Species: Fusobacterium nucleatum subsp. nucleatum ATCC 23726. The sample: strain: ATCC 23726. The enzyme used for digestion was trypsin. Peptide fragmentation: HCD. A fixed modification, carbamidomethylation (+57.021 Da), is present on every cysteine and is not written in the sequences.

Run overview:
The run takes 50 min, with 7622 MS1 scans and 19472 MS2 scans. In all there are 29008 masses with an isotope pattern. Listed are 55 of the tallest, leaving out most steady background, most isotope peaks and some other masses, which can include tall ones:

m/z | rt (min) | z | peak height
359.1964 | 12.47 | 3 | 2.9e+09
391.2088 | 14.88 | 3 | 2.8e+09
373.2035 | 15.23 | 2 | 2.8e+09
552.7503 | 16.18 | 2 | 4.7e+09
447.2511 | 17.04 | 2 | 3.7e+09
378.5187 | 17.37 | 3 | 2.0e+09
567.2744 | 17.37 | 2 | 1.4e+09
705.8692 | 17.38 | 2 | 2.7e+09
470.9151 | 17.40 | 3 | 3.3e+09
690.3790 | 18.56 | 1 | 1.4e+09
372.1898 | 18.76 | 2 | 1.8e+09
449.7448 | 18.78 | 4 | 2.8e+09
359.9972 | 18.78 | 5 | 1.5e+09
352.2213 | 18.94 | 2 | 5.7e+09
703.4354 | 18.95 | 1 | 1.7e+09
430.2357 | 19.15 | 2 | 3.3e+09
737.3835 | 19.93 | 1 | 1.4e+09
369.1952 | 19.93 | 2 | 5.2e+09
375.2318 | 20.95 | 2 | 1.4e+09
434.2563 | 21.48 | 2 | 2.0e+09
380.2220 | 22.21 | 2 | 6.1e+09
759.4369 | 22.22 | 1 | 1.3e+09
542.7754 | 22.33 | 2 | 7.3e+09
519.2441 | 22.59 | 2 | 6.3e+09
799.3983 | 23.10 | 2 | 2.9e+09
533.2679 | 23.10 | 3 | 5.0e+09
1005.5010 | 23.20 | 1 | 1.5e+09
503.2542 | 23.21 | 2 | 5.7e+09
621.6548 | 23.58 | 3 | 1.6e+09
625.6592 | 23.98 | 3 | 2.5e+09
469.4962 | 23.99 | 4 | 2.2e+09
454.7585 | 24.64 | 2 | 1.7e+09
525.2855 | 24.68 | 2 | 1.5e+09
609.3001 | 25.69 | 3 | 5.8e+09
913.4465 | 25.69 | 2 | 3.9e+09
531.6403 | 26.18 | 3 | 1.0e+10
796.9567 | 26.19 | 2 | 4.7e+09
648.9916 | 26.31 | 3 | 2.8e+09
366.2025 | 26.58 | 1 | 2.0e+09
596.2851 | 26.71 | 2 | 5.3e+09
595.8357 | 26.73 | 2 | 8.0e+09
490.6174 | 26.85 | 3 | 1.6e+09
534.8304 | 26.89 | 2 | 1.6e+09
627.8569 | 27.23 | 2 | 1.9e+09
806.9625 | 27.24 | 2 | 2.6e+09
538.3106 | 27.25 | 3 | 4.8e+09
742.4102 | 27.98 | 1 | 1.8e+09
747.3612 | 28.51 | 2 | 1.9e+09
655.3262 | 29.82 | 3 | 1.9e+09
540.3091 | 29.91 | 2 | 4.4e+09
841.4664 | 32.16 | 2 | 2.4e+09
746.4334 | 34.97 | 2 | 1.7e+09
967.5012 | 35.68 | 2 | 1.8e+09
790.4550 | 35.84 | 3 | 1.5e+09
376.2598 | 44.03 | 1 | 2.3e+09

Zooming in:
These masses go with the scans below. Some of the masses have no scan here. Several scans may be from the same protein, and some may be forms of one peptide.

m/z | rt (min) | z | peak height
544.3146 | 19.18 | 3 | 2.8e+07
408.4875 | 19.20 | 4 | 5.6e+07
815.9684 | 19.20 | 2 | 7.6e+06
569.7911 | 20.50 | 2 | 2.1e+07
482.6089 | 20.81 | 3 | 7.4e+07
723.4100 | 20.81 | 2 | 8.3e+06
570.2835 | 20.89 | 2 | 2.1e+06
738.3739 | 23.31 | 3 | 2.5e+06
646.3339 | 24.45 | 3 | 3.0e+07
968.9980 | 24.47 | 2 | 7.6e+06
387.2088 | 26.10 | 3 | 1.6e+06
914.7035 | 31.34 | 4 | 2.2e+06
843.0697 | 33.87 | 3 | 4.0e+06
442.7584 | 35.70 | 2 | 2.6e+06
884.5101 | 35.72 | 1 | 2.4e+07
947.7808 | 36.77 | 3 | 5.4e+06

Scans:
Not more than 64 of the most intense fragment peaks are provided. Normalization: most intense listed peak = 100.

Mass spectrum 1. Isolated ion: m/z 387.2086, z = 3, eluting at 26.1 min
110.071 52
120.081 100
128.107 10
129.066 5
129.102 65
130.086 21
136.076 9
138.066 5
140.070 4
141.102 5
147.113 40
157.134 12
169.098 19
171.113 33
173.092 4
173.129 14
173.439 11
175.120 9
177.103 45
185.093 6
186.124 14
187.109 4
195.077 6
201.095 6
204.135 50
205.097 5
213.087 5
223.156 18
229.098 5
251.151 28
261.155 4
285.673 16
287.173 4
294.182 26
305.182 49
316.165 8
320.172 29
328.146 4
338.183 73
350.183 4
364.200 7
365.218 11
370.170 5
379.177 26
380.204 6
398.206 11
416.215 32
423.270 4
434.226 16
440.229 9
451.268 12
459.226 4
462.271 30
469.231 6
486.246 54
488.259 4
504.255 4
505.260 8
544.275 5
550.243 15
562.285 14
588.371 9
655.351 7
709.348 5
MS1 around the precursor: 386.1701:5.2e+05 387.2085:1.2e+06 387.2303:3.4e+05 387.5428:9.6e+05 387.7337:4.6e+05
Interpreted peaks: 110.071 = imm. H | 120.081 = imm. F | 129.066 = int GA | 129.102 = y1-18 | 130.086 = y1-17 | 147.113 = y1 | 173.129 = a2 | 177.103 = int FG-28 | 186.124 = y2-18 | 187.109 = y2-17 | 204.135 = y2 | 205.097 = int FG | 223.156 = int LH-28 | 251.151 = int LH | 287.173 = y3-18 | 305.182 = y3 | 320.172 = b3-18 | 338.183 = b3 | 416.215 = y4-18 | 423.270 = a4 | 434.226 = y4 | 451.268 = b4 | 505.260 = y5 | 544.275 = y6-18 | 562.285 = y6 | 655.351 = b6 | 709.348 = y7
ID: SLHLFGAETGK [almost certain]
Source protein: Cysteine desulfurase (nifS, D5RE20)

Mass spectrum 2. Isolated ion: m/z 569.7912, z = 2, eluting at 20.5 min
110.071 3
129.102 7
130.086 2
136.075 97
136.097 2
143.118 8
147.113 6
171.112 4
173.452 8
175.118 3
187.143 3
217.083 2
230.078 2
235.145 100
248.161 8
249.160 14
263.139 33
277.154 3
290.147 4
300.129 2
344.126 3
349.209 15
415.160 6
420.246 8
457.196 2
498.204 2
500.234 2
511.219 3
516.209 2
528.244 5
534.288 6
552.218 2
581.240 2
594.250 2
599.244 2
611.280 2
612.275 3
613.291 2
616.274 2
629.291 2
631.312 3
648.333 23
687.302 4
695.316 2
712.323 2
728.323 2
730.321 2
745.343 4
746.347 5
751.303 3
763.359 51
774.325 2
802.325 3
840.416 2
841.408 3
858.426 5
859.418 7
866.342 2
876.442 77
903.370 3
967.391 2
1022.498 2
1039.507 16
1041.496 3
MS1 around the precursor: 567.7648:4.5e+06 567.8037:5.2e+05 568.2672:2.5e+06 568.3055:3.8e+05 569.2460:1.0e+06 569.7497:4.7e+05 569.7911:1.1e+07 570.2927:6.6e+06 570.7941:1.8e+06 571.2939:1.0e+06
Interpreted peaks: 129.102 = y1-18 | 130.086 = y1-17 | 136.075 = imm. Y | 147.113 = y1 | 230.078 = int DN | 235.145 = a2 | 248.161 = y2 | 249.160 = int YL-28 | 263.139 = b2 | 277.154 = int YL | 300.129 = int NNA | 349.209 = y3 | 415.160 = int DNNA | 420.246 = y4 | 534.288 = y5 | 648.333 = y6 | 745.343 = y7-18 | 763.359 = y7 | 858.426 = y8-18 | 859.418 = y8-17 | 876.442 = y8 | 1039.507 = y9
ID: VYLDNNATTK [almost certain]
Source protein: Cysteine desulfurase (nifS, D5RE20)

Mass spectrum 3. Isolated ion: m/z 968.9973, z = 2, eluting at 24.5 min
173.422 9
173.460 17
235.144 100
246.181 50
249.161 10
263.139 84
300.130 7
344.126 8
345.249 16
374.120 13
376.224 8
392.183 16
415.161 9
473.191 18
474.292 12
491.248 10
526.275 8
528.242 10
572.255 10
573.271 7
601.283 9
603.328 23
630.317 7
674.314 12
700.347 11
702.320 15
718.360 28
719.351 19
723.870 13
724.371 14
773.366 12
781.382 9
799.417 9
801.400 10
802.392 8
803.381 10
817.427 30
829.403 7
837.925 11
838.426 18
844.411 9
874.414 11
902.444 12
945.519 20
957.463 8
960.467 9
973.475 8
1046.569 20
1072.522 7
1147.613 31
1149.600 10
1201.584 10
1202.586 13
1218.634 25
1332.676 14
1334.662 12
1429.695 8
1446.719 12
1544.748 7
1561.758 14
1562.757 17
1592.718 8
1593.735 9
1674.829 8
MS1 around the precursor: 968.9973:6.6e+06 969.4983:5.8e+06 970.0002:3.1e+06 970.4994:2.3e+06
Against scan 2, this peptide measures about 798.41 Da heavier. Recurring here: that scan's b2. Moved by the same mass: that scan's y1 to 945.519 (y8 here), y2 to 1046.569 (y9 here), y3 to 1147.613 (y10 here), y4 to 1218.634 (y11 here), y5 to 1332.676 (y12 here).
Interpreted peaks: 235.144 = a2 | 246.181 = y2 | 263.139 = b2 | 300.130 = int NNA | 345.249 = y3 | 374.120 = int DEE | 376.224 = b3 | 474.292 = y4 | 491.248 = b4 | 603.328 = y5 | 700.347 = y6-18 | 702.320 = b6-17 | 718.360 = y6 | 723.870 = y13^2+ | 724.371 = y13^2+ M+1 | 781.382 = y14^2+ | 799.417 = y7-18 | 817.427 = y7 | 829.403 = y15-17^2+ | 837.925 = y15^2+ | 838.426 = y15^2+ M+1 | 945.519 = y8 | 960.467 = precursor-17^2+ | 1046.569 = y9 | 1147.613 = y10 | 1202.586 = b11-17 | 1218.634 = y11 | 1332.676 = y12 | 1334.662 = b12 | 1429.695 = y13-17 | 1446.719 = y13 | 1544.748 = y14-17 | 1561.758 = y14 | 1562.757 = y14 M+1 | 1592.718 = b14 | 1593.735 = b14 M+1 | 1674.829 = y15
ID: VYLDNNATTKVDEEVVK [almost certain]
Source protein: Cysteine desulfurase (nifS, D5RE20)

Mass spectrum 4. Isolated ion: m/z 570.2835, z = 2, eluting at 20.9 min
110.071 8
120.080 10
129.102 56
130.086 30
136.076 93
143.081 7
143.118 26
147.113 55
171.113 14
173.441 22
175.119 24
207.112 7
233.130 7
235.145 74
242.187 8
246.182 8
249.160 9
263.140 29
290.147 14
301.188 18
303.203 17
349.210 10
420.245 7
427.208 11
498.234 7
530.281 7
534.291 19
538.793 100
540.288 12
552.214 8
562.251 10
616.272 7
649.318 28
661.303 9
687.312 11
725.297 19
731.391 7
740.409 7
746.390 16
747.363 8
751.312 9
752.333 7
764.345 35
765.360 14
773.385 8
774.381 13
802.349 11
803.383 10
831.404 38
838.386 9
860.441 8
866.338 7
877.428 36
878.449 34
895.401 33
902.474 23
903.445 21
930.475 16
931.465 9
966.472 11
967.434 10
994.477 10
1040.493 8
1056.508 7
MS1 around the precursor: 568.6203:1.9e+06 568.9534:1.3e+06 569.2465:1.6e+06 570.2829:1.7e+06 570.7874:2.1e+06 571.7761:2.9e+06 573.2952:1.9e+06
Relative to scan 2, the neutral mass is about 0.98 Da heavier. The peaks in common include scan 2's b2, y1, y3, y4 and y5. Shifted by that mass: that scan's y6 to 649.318, y7 to 764.345, y8 to 877.428, y9 to 1040.493.
Interpreted peaks: 129.102 = y1-18 | 130.086 = y1-17 | 136.076 = imm. Y | 147.113 = y1 | 235.145 = a2 | 263.140 = b2 | 349.210 = y3 | 420.245 = y4 | 534.291 = y5 | 649.318 = y6 | 764.345 = y7 | 877.428 = y8 | 1040.493 = y9
ID: VYLDN(+0.98)NATTK [highly likely]
Source protein: Cysteine desulfurase (nifS, D5RE20)

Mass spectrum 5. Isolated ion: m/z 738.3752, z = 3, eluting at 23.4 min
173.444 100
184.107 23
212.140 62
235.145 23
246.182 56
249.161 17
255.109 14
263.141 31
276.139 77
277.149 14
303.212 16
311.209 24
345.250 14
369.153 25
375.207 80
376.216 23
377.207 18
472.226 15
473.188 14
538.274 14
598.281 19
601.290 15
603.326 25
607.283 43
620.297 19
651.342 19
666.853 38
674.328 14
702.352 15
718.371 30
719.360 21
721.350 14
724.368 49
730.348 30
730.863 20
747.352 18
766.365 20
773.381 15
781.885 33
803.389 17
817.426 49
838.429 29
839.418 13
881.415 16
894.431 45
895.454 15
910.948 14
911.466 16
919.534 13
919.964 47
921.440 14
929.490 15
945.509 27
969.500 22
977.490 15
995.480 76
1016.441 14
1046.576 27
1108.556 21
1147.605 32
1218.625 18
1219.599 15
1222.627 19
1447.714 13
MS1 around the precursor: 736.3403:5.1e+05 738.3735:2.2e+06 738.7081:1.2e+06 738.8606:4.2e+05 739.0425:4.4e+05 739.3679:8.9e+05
Relative to scan 3, this peptide measures about 276.12 Da heavier. Recurring here: scan 3's y2, y3, y5, y6, y7, y8, y9 and y10.
Interpreted peaks: 212.140 = b2-64 | 235.145 = int VY-28 | 246.182 = y2 | 263.141 = int VY | 276.139 = b2 | 311.209 = b3-64 | 345.250 = y3 | 375.207 = b3 | 473.188 = int VDEE | 538.274 = b4 | 603.326 = y5 | 651.342 = b5 | 666.853 = y12^2+ | 718.371 = y6 | 724.368 = y13^2+ | 766.365 = b6 | 773.381 = y14-17^2+ | 781.885 = y14^2+ | 817.426 = y7 | 838.429 = y15^2+ | 881.415 = b7 | 910.948 = y16-18^2+ | 919.964 = y16^2+ | 945.509 = y8 | 969.500 = y17^2+ | 1046.576 = y9 | 1147.605 = y10 | 1447.714 = y13
ID: M(+15.99)KVYLDN(+0.98)NATTKVDEEVVK [highly likely]
Source protein: Cysteine desulfurase (nifS, D5RE20)

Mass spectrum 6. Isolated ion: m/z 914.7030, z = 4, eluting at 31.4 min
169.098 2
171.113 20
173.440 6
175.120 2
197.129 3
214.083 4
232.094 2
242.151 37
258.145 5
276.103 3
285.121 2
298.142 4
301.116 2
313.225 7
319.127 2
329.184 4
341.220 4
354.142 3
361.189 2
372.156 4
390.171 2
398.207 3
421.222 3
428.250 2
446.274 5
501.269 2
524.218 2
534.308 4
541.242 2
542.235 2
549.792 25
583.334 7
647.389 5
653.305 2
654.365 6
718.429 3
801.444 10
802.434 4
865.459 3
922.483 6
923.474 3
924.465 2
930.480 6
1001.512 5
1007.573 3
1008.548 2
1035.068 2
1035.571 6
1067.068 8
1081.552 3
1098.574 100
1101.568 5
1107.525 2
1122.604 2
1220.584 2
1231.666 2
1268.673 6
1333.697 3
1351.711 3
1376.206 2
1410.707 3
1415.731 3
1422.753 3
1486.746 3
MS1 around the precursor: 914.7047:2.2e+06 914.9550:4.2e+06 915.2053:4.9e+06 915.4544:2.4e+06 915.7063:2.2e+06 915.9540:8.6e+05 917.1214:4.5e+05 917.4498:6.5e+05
Interpreted peaks: 171.113 = b2 | 175.120 = y1 | 214.083 = int SSG-18 | 232.094 = int SSG | 242.151 = b3 | 258.145 = int AVS | 276.103 = int AM(+15.99)G | 298.142 = int PAE | 313.225 = a4 | 319.127 = int SSGS | 329.184 = int SLQ | 341.220 = b4 | 421.222 = int PSHV | 428.250 = b5 | 446.274 = y4 | 534.308 = int PSHVL | 583.334 = y5 | 647.389 = int PSHVLL | 654.365 = y6
ID: GIAVSSGSACSSDSLQPSHVLLAM(+15.99)GIPAEYAHGTLR [about even]
Source protein: a variant or close relative of Cysteine desulfurase (nifS, D5RE20), if the peptide is right

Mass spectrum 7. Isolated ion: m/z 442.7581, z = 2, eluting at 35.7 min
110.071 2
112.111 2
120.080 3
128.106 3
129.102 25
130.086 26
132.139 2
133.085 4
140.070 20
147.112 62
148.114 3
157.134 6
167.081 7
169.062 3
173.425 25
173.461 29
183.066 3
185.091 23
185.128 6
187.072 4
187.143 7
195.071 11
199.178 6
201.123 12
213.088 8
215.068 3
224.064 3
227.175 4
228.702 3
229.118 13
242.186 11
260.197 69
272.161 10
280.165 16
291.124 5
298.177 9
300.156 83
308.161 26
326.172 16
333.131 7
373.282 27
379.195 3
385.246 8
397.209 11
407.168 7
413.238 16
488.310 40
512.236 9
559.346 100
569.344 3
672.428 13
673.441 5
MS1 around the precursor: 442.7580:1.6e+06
Interpreted peaks: 129.102 = y1-18 | 130.086 = y1-17 | 147.112 = y1 | 148.114 = y1 M+1 | 157.134 = int IA-28 | 185.091 = a2 | 185.128 = int IA | 187.072 = int AD | 201.123 = int DI-28 | 213.088 = b2 | 227.175 = int IL | 229.118 = int DI | 242.186 = y2-18 | 260.197 = y2 | 298.177 = a3 | 300.156 = int IAD | 308.161 = b3-18 | 326.172 = b3 | 373.282 = y3 | 379.195 = b4-18 | 397.209 = b4 | 413.238 = int IADI | 488.310 = y4 | 512.236 = b5 | 559.346 = y5 | 672.428 = y6
ID: (-17.03)-QTIADILK [almost certain]
Source protein: Cysteine desulfurase (nifS, D5RE20)

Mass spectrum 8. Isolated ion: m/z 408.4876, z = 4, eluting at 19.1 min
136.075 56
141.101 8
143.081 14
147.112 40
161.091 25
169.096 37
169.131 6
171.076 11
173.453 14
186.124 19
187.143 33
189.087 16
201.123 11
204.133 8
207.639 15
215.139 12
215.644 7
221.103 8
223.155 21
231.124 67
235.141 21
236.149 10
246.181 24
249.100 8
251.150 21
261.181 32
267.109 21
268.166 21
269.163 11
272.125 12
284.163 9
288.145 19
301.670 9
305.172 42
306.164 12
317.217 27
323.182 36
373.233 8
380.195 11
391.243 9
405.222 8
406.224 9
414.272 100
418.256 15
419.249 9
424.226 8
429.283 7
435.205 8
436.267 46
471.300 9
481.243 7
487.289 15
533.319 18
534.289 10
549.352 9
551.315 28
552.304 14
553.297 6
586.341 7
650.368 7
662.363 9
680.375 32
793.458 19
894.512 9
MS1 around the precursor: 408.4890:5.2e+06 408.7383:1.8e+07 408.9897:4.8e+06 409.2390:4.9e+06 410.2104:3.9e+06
Interpreted peaks: 147.112 = y1 | 169.096 = b2-17 | 186.124 = b2 | 207.639 = y4^2+ | 246.181 = y2 | 268.166 = int PAV | 305.172 = b3-18 | 317.217 = y3 | 323.182 = b3 | 380.195 = int IEH | 405.222 = int HPAV | 414.272 = y4 | 418.256 = b4-18 | 436.267 = b4 | 481.243 = int TIEH | 549.352 = b5 | 662.363 = y6-18 | 680.375 = y6 | 793.458 = y7 | 894.512 = y8
ID: GKHIITSTIEHPAVK [almost certain]
Source protein: Cysteine desulfurase (nifS, D5RE20)

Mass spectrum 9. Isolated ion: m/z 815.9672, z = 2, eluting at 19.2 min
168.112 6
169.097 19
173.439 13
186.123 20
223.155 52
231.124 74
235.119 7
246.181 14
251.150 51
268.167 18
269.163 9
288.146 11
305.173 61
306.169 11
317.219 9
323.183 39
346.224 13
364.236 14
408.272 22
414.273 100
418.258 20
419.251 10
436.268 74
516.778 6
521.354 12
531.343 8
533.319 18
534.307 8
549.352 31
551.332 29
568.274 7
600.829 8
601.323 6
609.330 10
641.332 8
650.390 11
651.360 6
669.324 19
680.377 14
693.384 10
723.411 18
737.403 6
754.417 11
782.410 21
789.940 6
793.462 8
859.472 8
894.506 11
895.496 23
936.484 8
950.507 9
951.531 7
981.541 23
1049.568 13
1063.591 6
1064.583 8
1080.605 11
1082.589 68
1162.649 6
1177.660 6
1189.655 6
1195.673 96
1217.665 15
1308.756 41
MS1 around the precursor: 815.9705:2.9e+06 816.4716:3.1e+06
The same neutral mass as scan 8, at another charge and at about the same time. The peaks in common include scan 8's b4, b5, y2, y3, y4, y6, y7 and y8.
Interpreted peaks: 168.112 = b2-18 | 169.097 = b2-17 | 186.123 = b2 | 223.155 = int HI-28 | 235.119 = int HP | 246.181 = y2 | 251.150 = int HI | 268.167 = int PAV | 305.173 = b3-18 | 317.219 = y3 | 323.183 = b3 | 364.236 = int HII | 408.272 = a4 | 414.273 = y4 | 418.258 = b4-18 | 436.268 = b4 | 521.354 = a5 | 531.343 = b5-18 | 534.307 = y5-17 | 549.352 = b5 | 551.332 = y5 | 600.829 = b11-17^2+ | 609.330 = b11^2+ | 680.377 = y6 | 693.384 = b13^2+ | 723.411 = y13^2+ | 793.462 = y7 | 894.506 = y8 | 981.541 = y9 | 1063.591 = b10-17 | 1064.583 = y10-18 | 1080.605 = b10 | 1082.589 = y10 | 1177.660 = y11-18 | 1195.673 = y11 | 1217.665 = b11 | 1308.756 = y12
ID: GKHIITSTIEHPAVK [almost certain]
Source protein: Cysteine desulfurase (nifS, D5RE20)

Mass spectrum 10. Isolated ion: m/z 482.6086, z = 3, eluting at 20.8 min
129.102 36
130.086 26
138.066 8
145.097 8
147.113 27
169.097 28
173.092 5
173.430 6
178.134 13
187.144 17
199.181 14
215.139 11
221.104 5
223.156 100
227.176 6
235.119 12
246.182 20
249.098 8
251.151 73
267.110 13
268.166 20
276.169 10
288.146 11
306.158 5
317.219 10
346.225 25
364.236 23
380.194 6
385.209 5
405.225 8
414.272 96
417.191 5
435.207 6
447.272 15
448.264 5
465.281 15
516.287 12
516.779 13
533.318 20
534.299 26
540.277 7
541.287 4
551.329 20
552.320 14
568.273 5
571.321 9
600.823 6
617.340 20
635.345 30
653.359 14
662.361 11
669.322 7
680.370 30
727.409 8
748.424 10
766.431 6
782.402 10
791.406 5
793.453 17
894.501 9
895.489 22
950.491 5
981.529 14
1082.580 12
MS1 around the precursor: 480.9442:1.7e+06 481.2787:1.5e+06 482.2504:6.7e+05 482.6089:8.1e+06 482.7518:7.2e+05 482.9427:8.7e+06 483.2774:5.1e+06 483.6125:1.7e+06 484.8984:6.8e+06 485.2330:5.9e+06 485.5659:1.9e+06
Against scan 9, the neutral mass is about 185.12 Da lighter. Recurring here: scan 9's y3, y4, y5, y6, y7, y8, y9 and y10. Moved by the same mass, divided by the ion's charge: that scan's b4 to 251.151 (b2 here), b5 to 364.236 (b3 here), b10 to 895.489 (b8 here), b11^2+ to 516.779 (b9^2+ here), b13^2+ to 600.823 (b11^2+ here).
Interpreted peaks: 129.102 = y1-18 | 130.086 = y1-17 | 147.113 = y1 | 169.097 = int PA | 187.144 = int IT-28 | 199.181 = int II-28 | 215.139 = int IT | 223.156 = a2 | 227.176 = int II | 235.119 = int HP | 246.182 = y2 | 249.098 = int EH-18 | 251.151 = b2 | 267.110 = int EH | 268.166 = int PAV | 276.169 = y5^2+ | 306.158 = int HPA | 317.219 = y3 | 346.225 = b3-18 | 364.236 = b3 | 380.194 = int IEH | 405.225 = int HPAV | 414.272 = y4 | 447.272 = b4-18 | 465.281 = b4 | 516.779 = b9^2+ | 534.299 = b5-18 | 551.329 = y5 | 552.320 = b5 | 600.823 = b11^2+ | 635.345 = b6-18 | 653.359 = b6 | 662.361 = y6-18 | 680.370 = y6 | 748.424 = b7-18 | 766.431 = b7 | 793.453 = y7 | 894.501 = y8 | 895.489 = b8 | 981.529 = y9 | 1082.580 = y10
ID: HIITSTIEHPAVK [almost certain]
Source protein: Cysteine desulfurase (nifS, D5RE20)

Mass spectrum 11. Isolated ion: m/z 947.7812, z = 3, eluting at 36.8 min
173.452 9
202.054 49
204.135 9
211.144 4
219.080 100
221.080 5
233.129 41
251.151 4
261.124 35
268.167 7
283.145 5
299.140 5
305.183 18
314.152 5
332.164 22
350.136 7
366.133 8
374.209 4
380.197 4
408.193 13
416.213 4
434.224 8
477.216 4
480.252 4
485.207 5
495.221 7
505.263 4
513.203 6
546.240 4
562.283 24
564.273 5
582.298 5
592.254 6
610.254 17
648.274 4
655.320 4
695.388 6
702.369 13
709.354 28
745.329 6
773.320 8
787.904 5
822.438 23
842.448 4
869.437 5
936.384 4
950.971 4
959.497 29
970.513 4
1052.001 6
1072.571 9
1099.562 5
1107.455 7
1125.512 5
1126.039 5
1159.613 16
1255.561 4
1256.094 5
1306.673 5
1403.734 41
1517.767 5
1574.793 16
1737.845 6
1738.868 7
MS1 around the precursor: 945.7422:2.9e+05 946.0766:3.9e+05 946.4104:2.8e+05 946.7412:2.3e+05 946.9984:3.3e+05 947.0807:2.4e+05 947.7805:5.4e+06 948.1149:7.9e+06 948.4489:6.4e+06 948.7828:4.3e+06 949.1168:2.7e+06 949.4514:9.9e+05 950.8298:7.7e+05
Against scan 1, this peptide measures about 1681.72 Da heavier. Recurring here: that scan's y2, y3, y4, y5, y6 and y7.
Interpreted peaks: 204.135 = y2 | 211.144 = int LP | 219.080 = b2 | 233.129 = int PY-28 | 251.151 = int LH | 261.124 = int PY | 268.167 = b3-64 | 305.183 = y3 | 314.152 = b3-18 | 332.164 = b3 | 350.136 = int FSD | 366.133 = int SDY | 374.209 = int LPY | 408.193 = int PYF | 416.213 = y4-18 | 434.224 = y4 | 480.252 = y9^2+ | 495.221 = int PYFS | 505.263 = y5 | 562.283 = y6 | 610.254 = int PYFSD | 695.388 = int PFSLHL | 702.369 = y13^2+ | 709.354 = y7 | 773.320 = int PYFSDY | 787.904 = y15^2+ | 822.438 = y8 | 869.437 = y16^2+ | 950.971 = y17^2+ | 959.497 = y9 | 1052.001 = y19^2+ | 1072.571 = y10 | 1159.613 = y11 | 1306.673 = y12 | 1403.734 = y13 | 1517.767 = y14 | 1574.793 = y15 | 1737.845 = y16
ID: AM(+15.99)LPYFSDYYGNPFSLHLFGAETGK [almost certain]
Source protein: Cysteine desulfurase (nifS, D5RE20)

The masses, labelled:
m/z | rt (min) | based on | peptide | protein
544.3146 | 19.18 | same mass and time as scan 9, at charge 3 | GKHIITSTIEHPAVK | nifS
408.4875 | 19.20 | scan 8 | GKHIITSTIEHPAVK | nifS
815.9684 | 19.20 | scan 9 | GKHIITSTIEHPAVK | nifS
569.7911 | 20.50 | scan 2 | VYLDNNATTK | nifS
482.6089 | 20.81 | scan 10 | HIITSTIEHPAVK | nifS
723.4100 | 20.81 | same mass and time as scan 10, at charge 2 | HIITSTIEHPAVK | nifS
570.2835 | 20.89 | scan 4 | VYLDN(+0.98)NATTK | nifS
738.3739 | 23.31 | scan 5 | M(+15.99)KVYLDN(+0.98)NATTKVDEEVVK | nifS
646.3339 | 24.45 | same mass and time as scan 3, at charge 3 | VYLDNNATTKVDEEVVK | nifS
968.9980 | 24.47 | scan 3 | VYLDNNATTKVDEEVVK | nifS
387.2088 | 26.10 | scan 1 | SLHLFGAETGK | nifS
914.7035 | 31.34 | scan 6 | GIAVSSGSACSSDSLQPSHVLLAM(+15.99)GIPAEYAHGTLR (uncertain) | a variant or close relative of nifS, if the peptide is right
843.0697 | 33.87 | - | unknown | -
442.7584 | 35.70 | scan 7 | (-17.03)-QTIADILK | nifS
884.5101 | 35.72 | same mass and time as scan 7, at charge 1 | (-17.03)-QTIADILK | nifS
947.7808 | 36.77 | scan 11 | AM(+15.99)LPYFSDYYGNPFSLHLFGAETGK | nifS

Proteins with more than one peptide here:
- Scans 1, 2, 3, 4, 5, 7, 8, 9, 10 and 11: 8 peptides of Cysteine desulfurase (nifS, D5RE20). These scans cover residues 1-44, 51-58 and 89-103 of its 397 residues. Scan 6 may belong here too.